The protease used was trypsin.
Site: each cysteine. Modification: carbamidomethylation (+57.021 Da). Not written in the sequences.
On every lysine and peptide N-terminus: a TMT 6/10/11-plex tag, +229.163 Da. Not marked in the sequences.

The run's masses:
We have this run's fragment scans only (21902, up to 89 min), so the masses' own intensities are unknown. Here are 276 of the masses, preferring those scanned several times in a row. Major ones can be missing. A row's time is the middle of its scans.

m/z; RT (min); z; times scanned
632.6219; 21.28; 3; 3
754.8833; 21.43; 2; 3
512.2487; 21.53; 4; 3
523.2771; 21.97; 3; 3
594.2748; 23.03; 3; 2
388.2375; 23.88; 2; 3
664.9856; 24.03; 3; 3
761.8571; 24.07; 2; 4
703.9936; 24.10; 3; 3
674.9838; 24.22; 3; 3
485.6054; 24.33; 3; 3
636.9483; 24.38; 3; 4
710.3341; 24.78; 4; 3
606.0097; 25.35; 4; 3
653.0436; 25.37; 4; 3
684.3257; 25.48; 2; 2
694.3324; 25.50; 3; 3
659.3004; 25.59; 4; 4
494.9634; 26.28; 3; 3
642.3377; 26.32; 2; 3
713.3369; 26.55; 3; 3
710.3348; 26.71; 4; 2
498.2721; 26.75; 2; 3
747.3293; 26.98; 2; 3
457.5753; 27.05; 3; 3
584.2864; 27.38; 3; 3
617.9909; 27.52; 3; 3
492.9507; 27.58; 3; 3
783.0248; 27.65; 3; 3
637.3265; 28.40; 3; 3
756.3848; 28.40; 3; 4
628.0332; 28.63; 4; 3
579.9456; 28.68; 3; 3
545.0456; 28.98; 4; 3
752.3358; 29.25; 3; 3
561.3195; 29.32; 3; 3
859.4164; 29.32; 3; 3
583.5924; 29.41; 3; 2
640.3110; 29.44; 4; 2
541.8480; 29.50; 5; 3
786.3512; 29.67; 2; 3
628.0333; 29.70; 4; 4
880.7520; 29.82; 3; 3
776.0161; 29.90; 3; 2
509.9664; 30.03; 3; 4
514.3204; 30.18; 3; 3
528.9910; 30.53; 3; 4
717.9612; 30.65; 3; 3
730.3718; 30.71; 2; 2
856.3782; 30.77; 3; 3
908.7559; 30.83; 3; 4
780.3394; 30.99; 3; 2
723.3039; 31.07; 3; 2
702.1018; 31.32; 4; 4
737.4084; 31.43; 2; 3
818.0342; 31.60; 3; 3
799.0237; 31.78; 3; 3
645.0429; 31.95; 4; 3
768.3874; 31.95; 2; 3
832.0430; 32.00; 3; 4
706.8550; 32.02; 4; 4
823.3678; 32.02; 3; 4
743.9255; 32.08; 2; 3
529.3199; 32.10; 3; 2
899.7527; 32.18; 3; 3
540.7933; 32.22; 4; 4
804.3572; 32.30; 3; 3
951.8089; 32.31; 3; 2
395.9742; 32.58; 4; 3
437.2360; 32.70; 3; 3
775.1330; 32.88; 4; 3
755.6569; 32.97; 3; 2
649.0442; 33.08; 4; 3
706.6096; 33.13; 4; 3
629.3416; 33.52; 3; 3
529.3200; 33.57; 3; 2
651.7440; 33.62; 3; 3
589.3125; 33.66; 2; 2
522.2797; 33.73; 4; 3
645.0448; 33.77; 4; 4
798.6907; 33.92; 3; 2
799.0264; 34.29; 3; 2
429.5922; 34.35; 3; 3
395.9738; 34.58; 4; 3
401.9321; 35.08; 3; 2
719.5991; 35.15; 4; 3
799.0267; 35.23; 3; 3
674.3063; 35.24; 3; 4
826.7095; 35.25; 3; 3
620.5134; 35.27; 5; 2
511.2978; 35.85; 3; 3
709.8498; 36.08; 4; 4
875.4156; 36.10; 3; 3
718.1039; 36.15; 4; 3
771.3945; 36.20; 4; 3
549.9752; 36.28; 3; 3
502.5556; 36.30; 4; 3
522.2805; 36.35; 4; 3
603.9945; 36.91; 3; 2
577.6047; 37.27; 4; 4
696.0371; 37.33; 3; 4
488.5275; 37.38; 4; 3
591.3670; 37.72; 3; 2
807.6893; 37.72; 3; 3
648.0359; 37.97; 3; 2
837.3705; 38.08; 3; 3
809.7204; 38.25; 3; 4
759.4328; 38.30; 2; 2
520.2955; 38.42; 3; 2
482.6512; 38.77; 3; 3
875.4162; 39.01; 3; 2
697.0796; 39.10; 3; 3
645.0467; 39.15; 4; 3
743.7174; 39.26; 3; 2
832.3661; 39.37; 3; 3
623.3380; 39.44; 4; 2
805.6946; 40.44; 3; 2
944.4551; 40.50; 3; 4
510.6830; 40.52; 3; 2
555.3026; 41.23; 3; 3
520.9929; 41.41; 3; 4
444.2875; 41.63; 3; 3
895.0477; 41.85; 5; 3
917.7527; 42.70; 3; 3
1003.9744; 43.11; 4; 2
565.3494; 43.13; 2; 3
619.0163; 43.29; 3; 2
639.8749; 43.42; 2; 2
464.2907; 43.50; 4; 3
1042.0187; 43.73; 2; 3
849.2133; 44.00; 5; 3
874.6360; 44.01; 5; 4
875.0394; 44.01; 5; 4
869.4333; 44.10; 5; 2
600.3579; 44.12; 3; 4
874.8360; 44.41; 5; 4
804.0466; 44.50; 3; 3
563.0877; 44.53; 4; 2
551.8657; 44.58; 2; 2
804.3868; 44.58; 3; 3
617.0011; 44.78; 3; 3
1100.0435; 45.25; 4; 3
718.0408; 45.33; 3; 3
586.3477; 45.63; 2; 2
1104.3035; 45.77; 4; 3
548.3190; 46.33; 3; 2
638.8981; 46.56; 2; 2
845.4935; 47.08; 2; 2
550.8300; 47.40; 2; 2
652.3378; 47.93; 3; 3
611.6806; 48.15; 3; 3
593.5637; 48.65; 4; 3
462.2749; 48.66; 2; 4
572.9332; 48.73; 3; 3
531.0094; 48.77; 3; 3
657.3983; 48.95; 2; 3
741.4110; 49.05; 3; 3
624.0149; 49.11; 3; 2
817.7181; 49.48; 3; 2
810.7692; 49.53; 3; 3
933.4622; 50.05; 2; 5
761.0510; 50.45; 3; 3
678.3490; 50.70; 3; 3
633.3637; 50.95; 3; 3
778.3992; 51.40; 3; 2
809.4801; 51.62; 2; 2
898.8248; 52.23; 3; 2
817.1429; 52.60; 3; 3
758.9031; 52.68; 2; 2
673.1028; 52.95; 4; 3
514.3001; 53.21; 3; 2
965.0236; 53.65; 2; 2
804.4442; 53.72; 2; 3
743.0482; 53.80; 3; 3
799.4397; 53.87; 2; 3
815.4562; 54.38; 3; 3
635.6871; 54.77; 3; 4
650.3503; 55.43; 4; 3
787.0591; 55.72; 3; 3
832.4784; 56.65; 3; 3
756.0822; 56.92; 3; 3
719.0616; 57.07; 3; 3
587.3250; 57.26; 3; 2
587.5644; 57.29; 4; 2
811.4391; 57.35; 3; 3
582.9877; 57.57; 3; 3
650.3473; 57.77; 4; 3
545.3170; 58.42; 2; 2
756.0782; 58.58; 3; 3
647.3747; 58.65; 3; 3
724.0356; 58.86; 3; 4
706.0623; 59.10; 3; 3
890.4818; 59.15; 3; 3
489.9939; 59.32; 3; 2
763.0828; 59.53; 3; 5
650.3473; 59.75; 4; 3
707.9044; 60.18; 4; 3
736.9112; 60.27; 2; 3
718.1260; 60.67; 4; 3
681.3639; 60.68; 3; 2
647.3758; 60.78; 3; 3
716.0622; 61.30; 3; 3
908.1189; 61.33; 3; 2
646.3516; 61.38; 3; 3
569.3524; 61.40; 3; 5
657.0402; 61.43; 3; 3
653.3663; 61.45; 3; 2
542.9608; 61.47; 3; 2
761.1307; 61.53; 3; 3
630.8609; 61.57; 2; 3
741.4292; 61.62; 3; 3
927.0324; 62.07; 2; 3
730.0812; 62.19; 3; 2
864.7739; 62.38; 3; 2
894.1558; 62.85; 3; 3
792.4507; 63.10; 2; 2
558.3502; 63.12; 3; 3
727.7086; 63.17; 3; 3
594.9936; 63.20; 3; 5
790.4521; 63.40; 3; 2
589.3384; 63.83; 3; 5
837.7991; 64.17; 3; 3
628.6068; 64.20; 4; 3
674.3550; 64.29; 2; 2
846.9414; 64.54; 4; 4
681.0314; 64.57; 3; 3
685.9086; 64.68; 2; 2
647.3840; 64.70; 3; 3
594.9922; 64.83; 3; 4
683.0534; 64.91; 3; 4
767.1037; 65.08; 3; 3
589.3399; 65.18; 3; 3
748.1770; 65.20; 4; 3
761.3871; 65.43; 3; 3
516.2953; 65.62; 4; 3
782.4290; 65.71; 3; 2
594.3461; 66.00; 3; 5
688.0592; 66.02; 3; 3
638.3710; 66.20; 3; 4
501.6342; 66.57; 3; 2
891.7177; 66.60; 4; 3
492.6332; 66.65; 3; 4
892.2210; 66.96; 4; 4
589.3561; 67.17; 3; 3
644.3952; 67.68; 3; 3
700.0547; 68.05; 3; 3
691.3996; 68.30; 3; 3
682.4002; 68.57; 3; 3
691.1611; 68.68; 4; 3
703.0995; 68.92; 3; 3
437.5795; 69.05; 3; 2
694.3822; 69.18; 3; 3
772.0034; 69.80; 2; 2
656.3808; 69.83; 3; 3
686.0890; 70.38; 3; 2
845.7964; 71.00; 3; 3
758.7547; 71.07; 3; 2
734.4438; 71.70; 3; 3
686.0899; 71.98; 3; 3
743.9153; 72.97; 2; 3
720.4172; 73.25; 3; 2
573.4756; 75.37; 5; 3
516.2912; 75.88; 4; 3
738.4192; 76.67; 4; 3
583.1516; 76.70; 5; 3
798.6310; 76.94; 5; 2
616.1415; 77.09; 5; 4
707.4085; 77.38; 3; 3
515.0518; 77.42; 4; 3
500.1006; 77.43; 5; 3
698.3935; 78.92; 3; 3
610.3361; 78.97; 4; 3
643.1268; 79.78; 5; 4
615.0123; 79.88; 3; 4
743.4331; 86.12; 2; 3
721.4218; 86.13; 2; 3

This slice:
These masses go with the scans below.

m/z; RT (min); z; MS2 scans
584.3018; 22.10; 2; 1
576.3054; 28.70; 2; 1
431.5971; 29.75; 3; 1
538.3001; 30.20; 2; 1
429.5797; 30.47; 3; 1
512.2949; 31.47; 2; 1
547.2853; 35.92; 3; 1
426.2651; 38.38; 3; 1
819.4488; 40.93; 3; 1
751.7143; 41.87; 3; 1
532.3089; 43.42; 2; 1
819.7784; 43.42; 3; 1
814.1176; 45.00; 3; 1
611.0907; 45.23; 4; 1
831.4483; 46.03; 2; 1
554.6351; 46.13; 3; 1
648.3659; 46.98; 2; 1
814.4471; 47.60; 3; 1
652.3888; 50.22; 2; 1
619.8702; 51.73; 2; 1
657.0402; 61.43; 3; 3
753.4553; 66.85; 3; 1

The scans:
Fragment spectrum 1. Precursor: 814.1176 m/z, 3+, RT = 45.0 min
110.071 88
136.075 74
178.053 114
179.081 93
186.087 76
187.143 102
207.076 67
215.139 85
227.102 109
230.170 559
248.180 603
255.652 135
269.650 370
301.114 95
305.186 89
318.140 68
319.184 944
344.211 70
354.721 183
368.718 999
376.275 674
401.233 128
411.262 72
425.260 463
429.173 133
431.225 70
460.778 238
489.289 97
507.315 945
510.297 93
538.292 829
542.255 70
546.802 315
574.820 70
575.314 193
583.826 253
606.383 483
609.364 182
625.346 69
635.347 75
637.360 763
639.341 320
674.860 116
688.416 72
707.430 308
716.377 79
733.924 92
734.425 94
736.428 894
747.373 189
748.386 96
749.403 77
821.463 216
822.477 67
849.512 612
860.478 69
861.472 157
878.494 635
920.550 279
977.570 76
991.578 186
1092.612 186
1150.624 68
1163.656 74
Ion assignments: y1 +K (376.28) | y2 +M (507.32) | y3 +V (606.38) | y4 +T (707.43) | y6 +GN (878.49) | y7 +L (991.58) | y9 +AT (1163.66) | b1 +N (344.21) | b2 +G (401.23) | b3 +H (538.29) | b3^2 (269.65) | b4 +V (637.36) | b4^2 (319.18) | b5 +V (736.43) | b5^2 (368.72) | b6 +I (849.51) | b6^2 (425.26) | b7 +A (920.55) | b7^2 (460.78) | b8 +G (977.57) | b8^2 (489.29) | b9^2 +D (546.80) | b10^2 +G (575.31) | b11^2 +Q (639.34) | b12^2 +A (674.86) | y6-H2O (860.48) | y6-NH3 (861.47) | b13-H2O^2 (716.38) | a3 (510.30) | a4 (609.36) | GQ internal (186.09) | TL-CO internal (187.14) | TL internal (215.14) | DGQ internal (301.11) | imm. H (110.07) | whole tag (230.17)
Possible peptides: {"NGHVVIAGDGQATLGNTVMK": "99%"}

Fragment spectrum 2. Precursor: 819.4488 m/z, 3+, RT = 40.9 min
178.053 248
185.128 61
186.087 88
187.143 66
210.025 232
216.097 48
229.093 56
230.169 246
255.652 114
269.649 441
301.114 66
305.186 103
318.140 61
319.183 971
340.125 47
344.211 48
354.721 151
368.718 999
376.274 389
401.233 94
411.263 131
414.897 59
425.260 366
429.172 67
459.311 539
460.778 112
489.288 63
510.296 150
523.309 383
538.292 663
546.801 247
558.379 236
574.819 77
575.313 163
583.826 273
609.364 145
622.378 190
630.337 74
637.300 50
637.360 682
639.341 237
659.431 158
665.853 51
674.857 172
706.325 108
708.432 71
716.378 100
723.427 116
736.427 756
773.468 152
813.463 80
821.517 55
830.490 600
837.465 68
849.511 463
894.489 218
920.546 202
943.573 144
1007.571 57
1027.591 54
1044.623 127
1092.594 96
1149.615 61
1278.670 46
Relative to scan 1, this peptide measures about 15.99 Da heavier. Shared peaks include scan 1's b7, b7^2, b8^2, b9^2, b10^2, b11^2, b12^2 and y1. Moved by the same mass: scan 1's y2 to 523.31, y3 to 622.38, y4 to 723.43, y6 to 894.49, y7 to 1007.57.
Ion assignments: y1 +K (376.27) | y2 +M[Oxidation] (523.31) | y3 +V (622.38) | y4 +T (723.43) | y5 +N (837.47) | y6 +G (894.49) | y7 +L (1007.57) | b1 +N (344.21) | b2 +G (401.23) | b3 +H (538.29) | b3^2 (269.65) | b4 +V (637.36) | b4^2 (319.18) | b5 +V (736.43) | b5^2 (368.72) | b6 +I (849.51) | b6^2 (425.26) | b7 +A (920.55) | b7^2 (460.78) | b8^2 +G (489.29) | b9 +D (1092.59) | b9^2 (546.80) | b10 +G (1149.62) | b10^2 (575.31) | b11^2 +Q (639.34) | b12^2 +A (674.86) | y2-CH4SO (459.31) | y3-CH4SO (558.38) | y4-CH4SO (659.43) | y5-CH4SO (773.47) | y6-CH4SO (830.49) | y7-CH4SO (943.57) | y8-CH4SO (1044.62) | b11-H2O^2 (630.34) | b12-H2O^2 (665.85) | b13-H2O^2 (716.38) | a3 (510.30) | a4 (609.36) | a5 (708.43) | a6 (821.52) | IA internal (185.13) | GQ internal (186.09) | NT internal (216.10) | DGQ internal (301.11) | whole tag (230.17)
Possible peptides: {"NGHVVIAGDGQATLGNTVM[Oxidation]K": "99%"}

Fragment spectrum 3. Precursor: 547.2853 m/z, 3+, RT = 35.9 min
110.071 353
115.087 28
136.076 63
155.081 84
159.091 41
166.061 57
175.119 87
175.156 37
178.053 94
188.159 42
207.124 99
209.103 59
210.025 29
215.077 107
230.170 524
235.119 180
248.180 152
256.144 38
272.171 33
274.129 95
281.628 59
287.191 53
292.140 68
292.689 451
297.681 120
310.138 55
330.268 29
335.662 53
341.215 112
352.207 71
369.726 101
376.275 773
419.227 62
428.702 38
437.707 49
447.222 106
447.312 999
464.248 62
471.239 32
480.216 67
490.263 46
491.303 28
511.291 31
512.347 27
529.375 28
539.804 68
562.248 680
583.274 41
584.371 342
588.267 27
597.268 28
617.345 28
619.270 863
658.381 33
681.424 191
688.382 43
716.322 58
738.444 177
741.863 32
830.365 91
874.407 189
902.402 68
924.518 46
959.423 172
Ion assignments: y1 +K (376.28) | y2 +A (447.31) | y3 +H (584.37) | y3^2 (292.69) | y4 +P (681.42) | y4^2 (341.22) | y5 +G (738.44) | y5^2 (369.73) | y6 +W (924.52) | y7^2 +P (511.29) | y8^2 +G (539.80) | b1 +G (287.19) | b2 +C (447.22) | b3 +D (562.25) | b4 +G (619.27) | b5 +P (716.32) | b6 +W (902.40) | b7 +G (959.42) | b9^2 +PH (597.27) | b9-H2O^2 (588.27) | a2 (419.23) | a6 (874.41) | GP internal (155.08) | PH-CO internal (207.12) | HA internal (209.10) | PH internal (235.12) | GPH internal (292.14) | imm. H (110.07) | imm. W (159.09) | whole tag (230.17)
Possible peptides: {"GCDGPWGPHAK": "99%"}

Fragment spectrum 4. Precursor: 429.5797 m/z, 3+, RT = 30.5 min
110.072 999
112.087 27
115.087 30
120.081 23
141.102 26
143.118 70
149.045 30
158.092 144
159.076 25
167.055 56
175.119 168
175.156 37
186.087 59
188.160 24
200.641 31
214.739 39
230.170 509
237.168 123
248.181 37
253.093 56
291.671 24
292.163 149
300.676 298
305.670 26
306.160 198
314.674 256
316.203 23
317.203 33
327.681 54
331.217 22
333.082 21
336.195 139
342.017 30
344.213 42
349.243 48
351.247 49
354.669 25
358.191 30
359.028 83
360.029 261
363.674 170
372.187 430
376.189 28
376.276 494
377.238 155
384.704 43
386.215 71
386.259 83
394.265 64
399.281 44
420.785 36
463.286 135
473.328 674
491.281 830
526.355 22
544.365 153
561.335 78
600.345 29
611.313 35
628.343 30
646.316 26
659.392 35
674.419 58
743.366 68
Ion assignments: y1 +K (376.28) | y2 +P (473.33) | y2^2 (237.17) | y3 +A (544.37) | y4 +D (659.39) | b1 +F (377.24) | b2 +N (491.28) | b3 +H (628.34) | b3^2 (314.67) | b4 +D (743.37) | b4^2 (372.19) | y3-H2O (526.36) | b3-NH3 (611.31) | b3-H2O^2 (305.67) | b3-NH3^2 (306.16) | b4-NH3^2 (363.67) | a1 (349.24) | a2 (463.29) | a3 (600.35) | HD internal (253.09) | imm. H (110.07) | imm. F (120.08) | whole tag (230.17)
Possible peptides: {"FNHDAPK": "99%"}

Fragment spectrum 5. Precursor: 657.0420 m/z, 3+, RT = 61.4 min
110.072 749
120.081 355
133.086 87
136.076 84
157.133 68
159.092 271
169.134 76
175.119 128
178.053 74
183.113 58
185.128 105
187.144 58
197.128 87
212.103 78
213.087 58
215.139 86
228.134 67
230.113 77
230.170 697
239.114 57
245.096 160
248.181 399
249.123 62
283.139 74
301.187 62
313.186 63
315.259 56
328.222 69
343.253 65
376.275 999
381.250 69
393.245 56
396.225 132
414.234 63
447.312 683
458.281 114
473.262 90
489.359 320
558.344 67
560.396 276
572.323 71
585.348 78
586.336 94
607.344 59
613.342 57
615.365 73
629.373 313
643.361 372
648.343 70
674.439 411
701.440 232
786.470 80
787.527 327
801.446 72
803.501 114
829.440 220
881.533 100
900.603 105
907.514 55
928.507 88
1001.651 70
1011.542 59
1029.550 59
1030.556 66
Ion assignments: y1 +K (376.28) | y2 +L (489.36) | y4 +QW (803.50) | b1 +I (343.25) | b2 +D (458.28) | b4 +GQ (643.36) | b5 +W (829.44) | b6 +V (928.51) | b7 +T (1029.55) | y4-NH3 (786.47) | b7-H2O (1011.54) | a1 (315.26) | a4 (615.37) | a5 (801.45) | imm. H (110.07) | imm. W (159.09) | whole tag (230.17) | b7 M+1 (1030.56)
Possible peptides: {"IDGQWVTHQWLK": "99%"}

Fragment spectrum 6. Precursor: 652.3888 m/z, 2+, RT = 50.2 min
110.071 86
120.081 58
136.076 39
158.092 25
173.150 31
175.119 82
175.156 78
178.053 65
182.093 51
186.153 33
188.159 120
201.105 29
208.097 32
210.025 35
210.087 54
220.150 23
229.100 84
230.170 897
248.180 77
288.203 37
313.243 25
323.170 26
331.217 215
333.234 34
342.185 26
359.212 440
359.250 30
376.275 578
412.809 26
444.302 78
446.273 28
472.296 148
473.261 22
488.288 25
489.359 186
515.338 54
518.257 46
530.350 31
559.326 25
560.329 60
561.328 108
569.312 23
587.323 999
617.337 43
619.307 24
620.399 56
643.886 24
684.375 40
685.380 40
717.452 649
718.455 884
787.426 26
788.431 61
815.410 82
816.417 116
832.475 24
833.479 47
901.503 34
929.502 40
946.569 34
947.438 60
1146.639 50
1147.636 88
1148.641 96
Ion assignments: y1 +K (376.28) | y2 +I (489.36) | y3 +M (620.40) | y4 +P (717.45) | y5 +D (832.48) | b1 +E (359.21) | b2 +L (472.30) | b3 +D (587.32) | b4 +P (684.38) | b5 +M (815.41) | y1-NH3 (359.25) | b3-H2O (569.31) | a1 (331.22) | a2 (444.30) | a3 (559.33) | a5 (787.43) | PM-CO internal (201.11) | PM internal (229.10) | PMI internal (342.19) | whole tag (230.17)
Possible peptides: {"ELDPMIK": "50%", "ELDPMLK": "50%"}
The sequence fits with Ile and with Leu.

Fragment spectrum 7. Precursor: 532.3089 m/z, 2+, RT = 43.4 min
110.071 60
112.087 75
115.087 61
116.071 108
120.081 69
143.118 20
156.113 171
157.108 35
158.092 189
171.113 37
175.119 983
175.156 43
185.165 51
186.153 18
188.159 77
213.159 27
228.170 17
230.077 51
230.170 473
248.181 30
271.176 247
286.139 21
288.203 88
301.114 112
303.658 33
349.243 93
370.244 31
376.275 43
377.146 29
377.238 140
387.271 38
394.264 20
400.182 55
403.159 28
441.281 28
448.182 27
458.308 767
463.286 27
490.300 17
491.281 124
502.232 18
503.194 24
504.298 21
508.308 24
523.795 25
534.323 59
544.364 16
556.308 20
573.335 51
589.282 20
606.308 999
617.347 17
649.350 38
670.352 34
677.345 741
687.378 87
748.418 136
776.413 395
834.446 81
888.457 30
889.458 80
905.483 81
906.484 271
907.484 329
Ion assignments: y1 +R (175.12) | y2 +I (288.20) | y3 +V (387.27) | y4 +A (458.31) | y5 +D (573.34) | y6 +N (687.38) | b1 +F (377.24) | b2 +N (491.28) | b3 +D (606.31) | b4 +A (677.35) | b5 +V (776.41) | y1-H2O (157.11) | y1-NH3 (158.09) | y2-NH3 (271.18) | y3-NH3 (370.24) | y4-NH3 (441.28) | y5-NH3 (556.31) | y6-NH3 (670.35) | b3-NH3 (589.28) | a1 (349.24) | a2 (463.29) | a4 (649.35) | a5 (748.42) | parent-NH3^2 (523.80) | AV-CO internal (143.12) | AV internal (171.11) | VI-CO internal (185.17) | VI internal (213.16) | ND internal (230.08) | DAV internal (286.14) | NDA internal (301.11) | NDAV internal (400.18) | imm. R-NH3 (112.09) | imm. F (120.08) | whole tag (230.17)
Possible peptides: {"FNDAVIR": "99%"}

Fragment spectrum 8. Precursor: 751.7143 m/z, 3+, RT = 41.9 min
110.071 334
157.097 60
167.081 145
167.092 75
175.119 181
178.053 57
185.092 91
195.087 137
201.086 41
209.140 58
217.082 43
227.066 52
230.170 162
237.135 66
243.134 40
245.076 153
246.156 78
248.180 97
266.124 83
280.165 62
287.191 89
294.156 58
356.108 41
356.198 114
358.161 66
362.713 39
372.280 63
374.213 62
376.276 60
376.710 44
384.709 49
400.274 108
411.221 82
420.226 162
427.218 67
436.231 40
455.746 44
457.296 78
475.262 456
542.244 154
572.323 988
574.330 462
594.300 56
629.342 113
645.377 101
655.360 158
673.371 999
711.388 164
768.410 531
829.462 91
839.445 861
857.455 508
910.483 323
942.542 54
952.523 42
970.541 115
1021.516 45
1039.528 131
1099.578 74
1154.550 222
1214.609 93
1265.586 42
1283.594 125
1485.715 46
Ion assignments: y1 +R (175.12) | y2 +A (246.16) | y3 +Q (374.21) | y4 +T (475.26) | y5 +V (574.33) | y6 +H (711.39) | y6^2 (356.20) | y7 +G (768.41) | y7^2 (384.71) | y8 +A (839.45) | y8^2 (420.23) | y9 +A (910.48) | y9^2 (455.75) | y10 +E (1039.53) | y11 +D (1154.55) | y12 +E (1283.59) | b1 +G (287.19) | b2 +I (400.27) | b3 +G (457.30) | b4 +D (572.32) | b5 +T (673.37) | b7 +PS (857.46) | b8 +L (970.54) | b9 +E (1099.58) | b10 +D (1214.61) | b13 +EAA (1485.72) | y8-H2O^2 (411.22) | y10-H2O (1021.52) | y12-H2O (1265.59) | b5-H2O (655.36) | b8-H2O (952.52) | a2 (372.28) | a5 (645.38) | a7 (829.46) | a8 (942.54) | PS-CO internal (157.10) | PS-H2O internal (167.08) | GH-CO internal (167.09) | PS internal (185.09) | GH internal (195.09) | EA internal (201.09) | HV-CO internal (209.14) | DT internal (217.08) | ED-H2O internal (227.07) | HV internal (237.14) | LE internal (243.13) | ED internal (245.08) | AGH internal (266.12) | GHV internal (294.16) | LED internal (358.16) | PSLE internal (427.22) | PSLED internal (542.24) | imm. H (110.07) | whole tag (230.17)
Possible peptides: {"GIGDTPSLEDEAAGHVTQAR": "99%"}

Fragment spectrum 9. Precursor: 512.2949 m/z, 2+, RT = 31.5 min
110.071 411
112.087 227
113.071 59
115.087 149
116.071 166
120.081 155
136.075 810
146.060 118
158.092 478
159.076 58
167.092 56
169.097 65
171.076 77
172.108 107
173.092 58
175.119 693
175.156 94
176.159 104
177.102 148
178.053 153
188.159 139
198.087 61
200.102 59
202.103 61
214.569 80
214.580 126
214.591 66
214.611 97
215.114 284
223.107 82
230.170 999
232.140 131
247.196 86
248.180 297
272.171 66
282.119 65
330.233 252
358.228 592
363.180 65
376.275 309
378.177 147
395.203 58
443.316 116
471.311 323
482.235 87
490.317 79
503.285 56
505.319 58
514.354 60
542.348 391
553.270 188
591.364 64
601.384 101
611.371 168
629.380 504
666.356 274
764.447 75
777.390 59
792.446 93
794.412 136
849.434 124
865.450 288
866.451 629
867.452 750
Ion assignments: y1 +R (175.12) | y2 +G (232.14) | y3 +Y (395.20) | y4 +S (482.24) | y5 +A (553.27) | y6 +I (666.36) | b1 +Q (358.23) | b2 +I (471.31) | b3 +A (542.35) | b4 +S (629.38) | b5 +Y (792.45) | y1-NH3 (158.09) | y2-NH3 (215.11) | y3-NH3 (378.18) | b4-H2O (611.37) | a1 (330.23) | a2 (443.32) | a3 (514.35) | a4 (601.38) | a5 (764.45) | parent-H2O^2 (503.29) | AS internal (159.08) | imm. R-NH3 (112.09) | imm. Y (136.08) | whole tag (230.17)
Possible peptides: {"QIASYGR": "99%"}

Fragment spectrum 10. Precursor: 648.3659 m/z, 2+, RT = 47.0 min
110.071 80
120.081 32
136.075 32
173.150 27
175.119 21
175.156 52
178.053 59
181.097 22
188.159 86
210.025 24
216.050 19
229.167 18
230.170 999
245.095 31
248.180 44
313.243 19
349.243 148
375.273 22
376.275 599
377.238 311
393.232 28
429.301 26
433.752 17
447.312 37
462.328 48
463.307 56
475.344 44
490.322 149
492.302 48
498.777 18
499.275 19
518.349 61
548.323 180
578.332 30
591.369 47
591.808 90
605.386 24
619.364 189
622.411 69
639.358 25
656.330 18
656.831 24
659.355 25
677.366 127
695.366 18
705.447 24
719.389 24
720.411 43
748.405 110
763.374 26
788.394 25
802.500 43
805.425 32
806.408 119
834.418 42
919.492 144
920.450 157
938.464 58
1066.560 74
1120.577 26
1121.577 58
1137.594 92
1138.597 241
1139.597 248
Ion assignments: y1 +K (376.28) | y3 +GD (548.32) | y4 +E (677.37) | y5 +E (806.41) | y6 +L (919.49) | b1 +F (377.24) | b2 +L (490.32) | b3 +E (619.36) | b4 +E (748.41) | b5 +G (805.43) | b6 +D (920.45) | y4-H2O (659.36) | y5-H2O (788.39) | a1 (349.24) | a2 (462.33) | a3 (591.37) | a4 (720.41) | parent-H2O^2 (639.36) | imm. F (120.08) | whole tag (230.17)
Possible peptides: {"FLEEGDK": "99%"}

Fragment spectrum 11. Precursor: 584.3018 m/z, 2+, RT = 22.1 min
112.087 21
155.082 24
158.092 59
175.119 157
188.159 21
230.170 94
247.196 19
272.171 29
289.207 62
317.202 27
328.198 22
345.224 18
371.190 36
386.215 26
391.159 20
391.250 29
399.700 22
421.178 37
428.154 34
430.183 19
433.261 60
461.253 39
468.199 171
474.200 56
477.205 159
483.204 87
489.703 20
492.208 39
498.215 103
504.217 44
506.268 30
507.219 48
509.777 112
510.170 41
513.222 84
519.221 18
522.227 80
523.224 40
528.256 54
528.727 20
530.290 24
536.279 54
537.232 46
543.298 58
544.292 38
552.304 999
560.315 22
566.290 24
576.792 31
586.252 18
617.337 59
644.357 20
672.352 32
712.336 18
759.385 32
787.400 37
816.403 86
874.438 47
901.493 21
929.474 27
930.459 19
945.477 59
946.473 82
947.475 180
Ion assignments: y1 +R (175.12) | y3 +GL (345.22) | y5 +QS (560.32) | b1 +S (317.20) | b3 +GS (461.25) | y1-NH3 (158.09) | y3-NH3 (328.20) | y8-CH4SO (787.40) | b4-CH4SO (544.29) | b5-CH4SO (672.35) | b6-CH4SO (759.39) | b7-CH4SO (816.40) | a1 (289.21) | a3 (433.26) | parent-CH4SO^2 (552.30) | imm. R-NH3 (112.09) | whole tag (230.17)
Possible peptides: {"SGSM[Oxidation]QSGLR": "90%"}

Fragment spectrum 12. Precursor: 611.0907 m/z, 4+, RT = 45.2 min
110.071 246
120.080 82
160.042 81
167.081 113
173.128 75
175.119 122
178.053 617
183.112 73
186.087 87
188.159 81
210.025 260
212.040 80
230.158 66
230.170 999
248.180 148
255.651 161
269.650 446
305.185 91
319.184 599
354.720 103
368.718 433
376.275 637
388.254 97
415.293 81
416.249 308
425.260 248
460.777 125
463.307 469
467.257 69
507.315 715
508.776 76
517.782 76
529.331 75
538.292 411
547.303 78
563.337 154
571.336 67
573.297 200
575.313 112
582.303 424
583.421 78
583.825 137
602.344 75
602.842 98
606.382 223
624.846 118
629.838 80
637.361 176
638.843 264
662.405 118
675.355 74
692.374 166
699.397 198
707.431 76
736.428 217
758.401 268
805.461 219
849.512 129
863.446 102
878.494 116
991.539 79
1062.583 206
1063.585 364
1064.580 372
Ion assignments: y1 +K (376.28) | y2 +M (507.32) | y3 +V (606.38) | y4 +T (707.43) | y6 +GN (878.49) | b3 +NGH (538.29) | b3^2 (269.65) | b4 +V (637.36) | b4^2 (319.18) | b5 +V (736.43) | b5^2 (368.72) | b6 +I (849.51) | b6^2 (425.26) | b7^2 +A (460.78) | b10^2 +GDG (575.31) | imm. H (110.07) | whole tag (230.17)
Possible peptides: {"NGHVVIAGDGQATLGNTVMK as its M+1 isotope": "99%"}

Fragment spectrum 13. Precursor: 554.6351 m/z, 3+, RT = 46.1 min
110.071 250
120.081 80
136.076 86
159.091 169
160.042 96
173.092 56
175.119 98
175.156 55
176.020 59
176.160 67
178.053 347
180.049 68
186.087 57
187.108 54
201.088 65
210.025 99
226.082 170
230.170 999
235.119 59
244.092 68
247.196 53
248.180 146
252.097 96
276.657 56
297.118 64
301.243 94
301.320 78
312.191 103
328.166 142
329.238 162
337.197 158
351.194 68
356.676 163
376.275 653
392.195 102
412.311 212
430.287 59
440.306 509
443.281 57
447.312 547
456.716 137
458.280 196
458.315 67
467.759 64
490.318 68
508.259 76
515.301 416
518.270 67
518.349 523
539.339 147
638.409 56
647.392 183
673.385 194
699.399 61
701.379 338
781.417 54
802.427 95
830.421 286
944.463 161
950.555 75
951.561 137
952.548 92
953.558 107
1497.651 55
Ion assignments: y1 +K (376.28) | y2 +A (447.31) | y3 +A (518.35) | y4 +E (647.39) | b1 +V (329.24) | b2 +E (458.28) | b3 +G (515.30) | b4 +W (701.38) | b5 +E (830.42) | b6 +N (944.46) | a1 (301.24) | a2 (430.29) | a4 (673.39) | a5 (802.43) | imm. W (159.09) | whole tag (230.17)
Possible peptides: {"VEGWENAEAAK": "99%"}

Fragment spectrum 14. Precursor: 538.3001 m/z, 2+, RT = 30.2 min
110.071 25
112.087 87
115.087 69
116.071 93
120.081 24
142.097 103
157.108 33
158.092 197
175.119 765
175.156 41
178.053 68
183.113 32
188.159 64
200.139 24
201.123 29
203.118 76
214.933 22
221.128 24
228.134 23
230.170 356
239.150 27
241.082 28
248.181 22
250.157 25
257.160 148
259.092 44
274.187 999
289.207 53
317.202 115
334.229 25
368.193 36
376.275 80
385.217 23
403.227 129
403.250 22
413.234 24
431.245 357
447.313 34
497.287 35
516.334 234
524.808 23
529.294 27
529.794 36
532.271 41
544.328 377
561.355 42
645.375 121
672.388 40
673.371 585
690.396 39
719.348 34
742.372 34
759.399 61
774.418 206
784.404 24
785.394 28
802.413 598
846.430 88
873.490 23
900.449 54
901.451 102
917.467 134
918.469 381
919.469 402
Ion assignments: y1 +R (175.12) | y2 +V (274.19) | y3 +E (403.23) | y4 +E (532.27) | y6 +NI (759.40) | b1 +S (317.20) | b2 +N (431.25) | b3 +I (544.33) | b4 +E (673.37) | b5 +E (802.41) | y1-H2O (157.11) | y1-NH3 (158.09) | y2-NH3 (257.16) | y3-H2O (385.22) | y6-NH3 (742.37) | b2-H2O (413.23) | b5-H2O (784.40) | b5-NH3 (785.39) | a1 (289.21) | a2 (403.25) | a3 (516.33) | a4 (645.38) | a5 (774.42) | parent-H2O^2 (529.29) | NI-CO internal (200.14) | NI internal (228.13) | EE-H2O internal (241.08) | EE internal (259.09) | imm. R-NH3 (112.09) | whole tag (230.17)
Possible peptides: {"SNIEEVR": "99%"}

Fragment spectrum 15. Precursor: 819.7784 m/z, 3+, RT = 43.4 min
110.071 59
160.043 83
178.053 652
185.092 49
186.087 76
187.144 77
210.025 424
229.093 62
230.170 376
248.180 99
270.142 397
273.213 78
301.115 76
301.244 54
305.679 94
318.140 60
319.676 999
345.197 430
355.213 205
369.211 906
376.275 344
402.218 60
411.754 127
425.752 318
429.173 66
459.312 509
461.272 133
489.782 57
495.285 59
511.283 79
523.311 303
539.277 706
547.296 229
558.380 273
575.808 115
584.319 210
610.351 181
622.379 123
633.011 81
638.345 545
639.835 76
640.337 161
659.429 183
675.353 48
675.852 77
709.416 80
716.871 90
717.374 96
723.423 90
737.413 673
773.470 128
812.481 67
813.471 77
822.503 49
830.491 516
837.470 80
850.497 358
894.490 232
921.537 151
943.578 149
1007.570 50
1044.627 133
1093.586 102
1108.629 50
Relative to scan 2, the neutral mass is about 0.99 Da heavier. Recurring here: scan 2's y1, y2, y3, y4, y5, y6 and y7. Moved by the same mass, divided by the ion's charge: that scan's b1 to 345.20, b2 to 402.22, b3 to 539.28, b3^2 to 270.14, b4 to 638.35.
Ion assignments: y1 +K (376.28) | y2 +M[Oxidation] (523.31) | y3 +V (622.38) | y4 +T (723.42) | y5 +N (837.47) | y6 +G (894.49) | y7 +L (1007.57) | y8 +T (1108.63) | b1 +N[Deamidated] (345.20) | b2 +G (402.22) | b3 +H (539.28) | b3^2 (270.14) | b4 +V (638.35) | b4^2 (319.68) | b5 +V (737.41) | b5^2 (369.21) | b6 +I (850.50) | b6^2 (425.75) | b7 +A (921.54) | b7^2 (461.27) | b8^2 +G (489.78) | b9 +D (1093.59) | b9^2 (547.30) | b10^2 +G (575.81) | b11^2 +Q (639.84) | b12^2 +A (675.35) | y2-CH4SO (459.31) | y3-CH4SO (558.38) | y4-CH4SO (659.43) | y5-CH4SO (773.47) | y6-CH4SO (830.49) | y7-CH4SO (943.58) | y7-H2O^2 (495.29) | y8-CH4SO (1044.63) | b13-H2O^2 (716.87) | a3 (511.28) | a4 (610.35) | a5 (709.42) | a6 (822.50) | GQ internal (186.09) | DGQ internal (301.12) | imm. H (110.07) | whole tag (230.17) | b12^2 M+1 (675.85) | b13-H2O^2 M+1 (717.37)
Possible peptides: {"N[Deamidated]GHVVIAGDGQATLGNTVM[Oxidation]K": "99%"}

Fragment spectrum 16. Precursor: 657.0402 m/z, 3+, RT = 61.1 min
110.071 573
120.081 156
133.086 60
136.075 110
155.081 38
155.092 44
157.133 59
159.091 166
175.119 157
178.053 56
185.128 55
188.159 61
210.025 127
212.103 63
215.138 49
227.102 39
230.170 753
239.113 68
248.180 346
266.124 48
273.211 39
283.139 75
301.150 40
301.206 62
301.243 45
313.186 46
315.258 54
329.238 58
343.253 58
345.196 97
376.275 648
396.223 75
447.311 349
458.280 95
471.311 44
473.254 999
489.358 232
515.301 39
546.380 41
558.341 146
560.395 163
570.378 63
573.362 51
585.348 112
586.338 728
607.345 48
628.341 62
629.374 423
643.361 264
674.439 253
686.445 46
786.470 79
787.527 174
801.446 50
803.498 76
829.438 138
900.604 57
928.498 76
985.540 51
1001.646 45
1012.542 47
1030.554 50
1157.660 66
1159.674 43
The same precursor as scan 5 and at about the same time. Recurring here: scan 5's b1, b2, b4, b5, b6, y1, y2 and y4.
Ion assignments: y1 +K (376.28) | y2 +L (489.36) | y4 +QW (803.50) | b1 +I (343.25) | b2 +D (458.28) | b3 +G (515.30) | b4 +Q (643.36) | b5 +W (829.44) | b6 +V (928.50) | y4-NH3 (786.47) | a1 (315.26) | a5 (801.45) | imm. H (110.07) | imm. W (159.09) | whole tag (230.17)
Possible peptides: {"IDGQWVTHQWLK": "99%"}

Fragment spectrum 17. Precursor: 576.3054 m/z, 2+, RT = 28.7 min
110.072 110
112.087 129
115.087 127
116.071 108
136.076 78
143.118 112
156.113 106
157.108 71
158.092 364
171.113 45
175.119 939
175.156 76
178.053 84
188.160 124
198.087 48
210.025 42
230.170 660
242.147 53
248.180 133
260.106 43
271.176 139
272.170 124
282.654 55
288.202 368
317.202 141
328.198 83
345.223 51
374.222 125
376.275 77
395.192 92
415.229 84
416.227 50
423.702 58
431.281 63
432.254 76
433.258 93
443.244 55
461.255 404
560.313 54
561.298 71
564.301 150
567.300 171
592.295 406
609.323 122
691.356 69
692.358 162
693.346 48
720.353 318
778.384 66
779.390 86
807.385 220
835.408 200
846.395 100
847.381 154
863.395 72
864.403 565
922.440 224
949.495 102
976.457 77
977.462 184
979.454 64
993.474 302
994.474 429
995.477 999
Compared with scan 11, this peptide measures about 15.99 Da lighter. Shared peaks include that scan's b1, b3, y1, y3 and y5.
Ion assignments: y1 +R (175.12) | y2 +L (288.20) | y3 +G (345.22) | y4 +S (432.25) | y5 +Q (560.31) | y6 +M (691.36) | y7 +S (778.38) | y8 +G (835.41) | b1 +S (317.20) | b2 +G (374.22) | b3 +S (461.26) | b4 +M (592.30) | b5 +Q (720.35) | b6 +S (807.39) | b7 +G (864.40) | y1-H2O (157.11) | y1-NH3 (158.09) | y2-NH3 (271.18) | y3-NH3 (328.20) | y4-NH3 (415.23) | b3-H2O (443.24) | b7-H2O (846.40) | b7-NH3 (847.38) | a3 (433.26) | a4 (564.30) | a5 (692.36) | a6 (779.39) | parent-H2O^2 (567.30) | GL-CO internal (143.12) | GL internal (171.11) | MQ internal (260.11) | imm. R-NH3 (112.09) | whole tag (230.17)
Possible peptides: {"SGSMQSGLR": "99%"}

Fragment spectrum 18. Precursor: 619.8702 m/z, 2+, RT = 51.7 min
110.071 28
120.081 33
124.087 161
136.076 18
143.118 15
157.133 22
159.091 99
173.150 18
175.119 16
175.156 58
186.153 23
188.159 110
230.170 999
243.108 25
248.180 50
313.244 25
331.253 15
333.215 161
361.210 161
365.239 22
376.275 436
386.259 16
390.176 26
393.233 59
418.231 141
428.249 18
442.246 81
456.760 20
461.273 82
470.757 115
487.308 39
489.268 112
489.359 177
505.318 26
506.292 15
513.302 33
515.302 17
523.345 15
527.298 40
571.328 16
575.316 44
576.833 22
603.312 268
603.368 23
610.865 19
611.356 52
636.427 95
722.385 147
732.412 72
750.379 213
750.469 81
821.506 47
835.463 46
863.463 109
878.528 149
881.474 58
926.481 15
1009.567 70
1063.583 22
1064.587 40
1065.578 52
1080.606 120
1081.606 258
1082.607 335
Ion assignments: y1 +K (376.28) | y2 +L (489.36) | y3 +F (636.43) | y4 +N (750.47) | y5 +A (821.51) | y6 +G (878.53) | b1 +M (361.21) | b2 +G (418.23) | b3 +A (489.27) | b4 +N (603.31) | b5 +F (750.38) | b6 +L (863.46) | a1 (333.22) | a3 (461.27) | a4 (575.32) | a5 (722.39) | a6 (835.46) | parent-H2O^2 (610.87) | parent-NH3^2 (611.36) | GAN internal (243.11) | GANF internal (390.18) | imm. F (120.08) | whole tag (230.17)
Possible peptides: {"MGANFLK": "99%"}

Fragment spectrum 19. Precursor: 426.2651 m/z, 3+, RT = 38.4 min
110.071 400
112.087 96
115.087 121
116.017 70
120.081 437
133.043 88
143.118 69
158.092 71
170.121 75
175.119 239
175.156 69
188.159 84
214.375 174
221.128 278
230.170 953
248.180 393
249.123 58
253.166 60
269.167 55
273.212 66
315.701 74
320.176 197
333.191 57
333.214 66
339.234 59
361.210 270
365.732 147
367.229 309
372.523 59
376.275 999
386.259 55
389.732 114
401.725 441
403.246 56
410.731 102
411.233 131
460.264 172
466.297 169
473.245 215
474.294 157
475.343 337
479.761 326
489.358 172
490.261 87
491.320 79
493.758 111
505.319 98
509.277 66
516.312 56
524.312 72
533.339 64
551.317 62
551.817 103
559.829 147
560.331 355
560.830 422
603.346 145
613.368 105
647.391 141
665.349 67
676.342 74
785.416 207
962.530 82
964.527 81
Ion assignments: y1 +K (376.28) | y2 +V (475.34) | y4 +GD (647.39) | b1 +M (361.21) | b2 +L (474.29) | b3^2 +R (315.70) | b5^2 +GD (401.73) | b3-NH3 (613.37) | b5-NH3 (785.42) | a1 (333.21) | imm. R-NH3 (112.09) | whole tag (230.17)
Possible peptides: {"MLRGDVK": "95%"}

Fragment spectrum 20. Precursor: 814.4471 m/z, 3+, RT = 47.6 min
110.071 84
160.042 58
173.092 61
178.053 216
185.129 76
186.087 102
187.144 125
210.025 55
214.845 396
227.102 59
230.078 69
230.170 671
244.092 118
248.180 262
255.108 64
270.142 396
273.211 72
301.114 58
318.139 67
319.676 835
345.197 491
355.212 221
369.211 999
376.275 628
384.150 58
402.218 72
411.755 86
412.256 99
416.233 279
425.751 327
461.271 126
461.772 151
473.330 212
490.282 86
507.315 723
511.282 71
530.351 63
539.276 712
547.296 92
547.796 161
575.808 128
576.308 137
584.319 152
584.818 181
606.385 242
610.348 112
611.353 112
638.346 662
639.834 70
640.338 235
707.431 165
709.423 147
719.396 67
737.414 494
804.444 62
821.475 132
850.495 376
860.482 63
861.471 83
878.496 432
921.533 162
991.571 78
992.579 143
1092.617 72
Against scan 1, this peptide measures about 0.99 Da heavier. The peaks in common include that scan's y1, y2, y3, y4, y6 and y7. Moved by the same mass, divided by the ion's charge: scan 1's b1 to 345.20, b2 to 402.22, b3 to 539.28, b3^2 to 270.14, b4 to 638.35.
Ion assignments: y1 +K (376.28) | y2 +M (507.32) | y3 +V (606.39) | y4 +T (707.43) | y5 +N (821.48) | y6 +G (878.50) | y7 +L (991.57) | y8 +T (1092.62) | b1 +N[Deamidated] (345.20) | b2 +G (402.22) | b3 +H (539.28) | b3^2 (270.14) | b4 +V (638.35) | b4^2 (319.68) | b5 +V (737.41) | b5^2 (369.21) | b6 +I (850.50) | b6^2 (425.75) | b7 +A (921.53) | b7^2 (461.27) | b9^2 +GD (547.30) | b10^2 +G (575.81) | b11^2 +Q (639.83) | y5-NH3 (804.44) | y6-H2O (860.48) | y6-NH3 (861.47) | b5-H2O (719.40) | a3 (511.28) | a4 (610.35) | a5 (709.42) | AT internal (173.09) | IA internal (185.13) | GQ internal (186.09) | GDG internal (230.08) | AGD internal (244.09) | DGQ internal (301.11) | imm. H (110.07) | whole tag (230.17) | b10^2 M+1 (576.31)
Possible peptides: {"N[Deamidated]GHVVIAGDGQATLGNTVMK": "99%"}

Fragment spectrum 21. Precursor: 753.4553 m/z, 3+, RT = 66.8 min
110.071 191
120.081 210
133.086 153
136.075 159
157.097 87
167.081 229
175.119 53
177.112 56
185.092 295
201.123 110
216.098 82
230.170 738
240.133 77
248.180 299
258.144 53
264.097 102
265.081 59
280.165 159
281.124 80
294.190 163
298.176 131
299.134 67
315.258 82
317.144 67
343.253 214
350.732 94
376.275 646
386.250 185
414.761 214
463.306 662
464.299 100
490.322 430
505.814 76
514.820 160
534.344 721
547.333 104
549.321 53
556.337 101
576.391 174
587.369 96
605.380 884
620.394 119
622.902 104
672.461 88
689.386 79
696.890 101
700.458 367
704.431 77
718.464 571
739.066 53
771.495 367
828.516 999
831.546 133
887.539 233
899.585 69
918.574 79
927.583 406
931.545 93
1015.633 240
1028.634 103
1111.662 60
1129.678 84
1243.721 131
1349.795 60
Ion assignments: y1 +K (376.28) | y2 +S (463.31) | y3 +A (534.34) | y4 +A (605.38) | y5 +I (718.46) | y6 +I (831.55) | y7 +S (918.57) | y8 +P (1015.63) | b1 +I (343.25) | b2 +F (490.32) | b3 +P (587.37) | b4 +I (700.46) | b5 +A (771.50) | b6 +G (828.52) | b7 +V (927.58) | b8 +T (1028.63) | b9 +T (1129.68) | b10 +N (1243.72) | y4-H2O^2 (294.19) | y5-H2O^2 (350.73) | y9-H2O^2 (556.34) | b9-H2O (1111.66) | a1 (315.26) | a4 (672.46) | a7 (899.59) | GV internal (157.10) | PS-H2O internal (167.08) | PS internal (185.09) | VT internal (201.12) | TN internal (216.10) | GVT-H2O internal (240.13) | GVT internal (258.14) | PSI-H2O internal (280.17) | NPS-H2O internal (281.12) | PSI internal (298.18) | NPS internal (299.13) | TTN internal (317.14) | imm. F (120.08) | whole tag (230.17)
Possible peptides: {"IFPIAGVTTNPSIIAASK": "99%"}

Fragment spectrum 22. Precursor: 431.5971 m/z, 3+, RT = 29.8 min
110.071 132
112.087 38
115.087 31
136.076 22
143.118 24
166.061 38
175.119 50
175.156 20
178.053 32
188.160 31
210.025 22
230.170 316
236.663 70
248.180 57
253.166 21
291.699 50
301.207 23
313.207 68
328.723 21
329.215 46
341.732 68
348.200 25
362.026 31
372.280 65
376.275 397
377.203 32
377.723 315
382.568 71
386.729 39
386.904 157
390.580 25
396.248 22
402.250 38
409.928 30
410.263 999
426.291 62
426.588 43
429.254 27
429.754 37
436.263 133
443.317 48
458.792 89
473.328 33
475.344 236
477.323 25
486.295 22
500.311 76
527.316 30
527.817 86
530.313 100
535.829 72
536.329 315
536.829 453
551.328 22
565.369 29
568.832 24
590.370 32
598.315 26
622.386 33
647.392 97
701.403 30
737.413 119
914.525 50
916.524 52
Relative to scan 19, this peptide measures about 16.00 Da heavier. The peaks in common include scan 19's y1, y2 and y4. Moved by the same mass: scan 19's b1 to 377.20.
Ion assignments: y1 +K (376.28) | y2 +V (475.34) | y3 +D (590.37) | y4 +G (647.39) | y5^2 +R (402.25) | y6^2 +L (458.79) | b1 +M[Oxidation] (377.20) | b2-CH4SO (426.29) | parent-CH4SO^3 (410.26) | imm. R-NH3 (112.09) | whole tag (230.17)
Possible peptides: {"M[Oxidation]LRGDVK": "99%"}

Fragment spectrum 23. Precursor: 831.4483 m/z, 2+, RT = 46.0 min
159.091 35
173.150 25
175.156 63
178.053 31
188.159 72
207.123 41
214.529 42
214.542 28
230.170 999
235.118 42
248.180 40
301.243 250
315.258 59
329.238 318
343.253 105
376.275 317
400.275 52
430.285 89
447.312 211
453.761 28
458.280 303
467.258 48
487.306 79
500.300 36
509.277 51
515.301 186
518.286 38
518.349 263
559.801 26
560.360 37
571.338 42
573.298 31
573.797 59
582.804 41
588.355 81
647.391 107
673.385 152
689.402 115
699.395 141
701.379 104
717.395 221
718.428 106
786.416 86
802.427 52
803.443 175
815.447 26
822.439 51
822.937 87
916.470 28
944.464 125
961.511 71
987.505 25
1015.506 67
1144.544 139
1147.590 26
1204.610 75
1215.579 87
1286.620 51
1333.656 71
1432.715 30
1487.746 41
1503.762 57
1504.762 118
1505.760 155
The same neutral mass as scan 13, at another charge and at about the same time. Shared peaks include that scan's b2, b3, b4, b6, y1, y2, y3 and y4.
Ion assignments: y1 +K (376.28) | y2 +A (447.31) | y3 +A (518.35) | y4 +E (647.39) | y5 +A (718.43) | y7 +EN (961.51) | y8 +W (1147.59) | y9 +G (1204.61) | y10 +E (1333.66) | b1 +V (329.24) | b2 +E (458.28) | b3 +G (515.30) | b4 +W (701.38) | b6 +EN (944.46) | b7 +A (1015.51) | b8 +E (1144.54) | b9 +A (1215.58) | b10 +A (1286.62) | y6-NH3 (815.45) | a1 (301.24) | a2 (430.29) | a3 (487.31) | a4 (673.39) | a6 (916.47) | a7 (987.51) | parent-H2O^2 (822.44) | parent-NH3^2 (822.94) | imm. W (159.09) | whole tag (230.17)
Possible peptides: {"VEGWENAEAAK": "99%"}

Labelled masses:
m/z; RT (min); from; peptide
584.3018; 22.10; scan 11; SGSM[Oxidation]QSGLR
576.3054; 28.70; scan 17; SGSMQSGLR
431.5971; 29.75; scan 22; M[Oxidation]LRGDVK
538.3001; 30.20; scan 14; SNIEEVR
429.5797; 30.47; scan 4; FNHDAPK
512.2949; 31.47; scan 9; QIASYGR
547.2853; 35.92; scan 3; GCDGPWGPHAK
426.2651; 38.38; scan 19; MLRGDVK
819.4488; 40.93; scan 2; NGHVVIAGDGQATLGNTVM[Oxidation]K
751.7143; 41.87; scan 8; GIGDTPSLEDEAAGHVTQAR
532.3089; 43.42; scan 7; FNDAVIR
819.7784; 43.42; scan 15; N[Deamidated]GHVVIAGDGQATLGNTVM[Oxidation]K
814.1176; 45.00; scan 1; NGHVVIAGDGQATLGNTVMK
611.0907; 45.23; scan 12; NGHVVIAGDGQATLGNTVMK as its M+1 isotope
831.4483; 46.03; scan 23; VEGWENAEAAK
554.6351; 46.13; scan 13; VEGWENAEAAK
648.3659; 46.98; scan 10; FLEEGDK
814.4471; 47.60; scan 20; N[Deamidated]GHVVIAGDGQATLGNTVMK
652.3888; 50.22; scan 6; ELDPMIK (I or L uncertain)
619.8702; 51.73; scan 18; MGANFLK
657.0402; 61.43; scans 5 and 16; IDGQWVTHQWLK
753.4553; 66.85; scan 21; IFPIAGVTTNPSIIAASK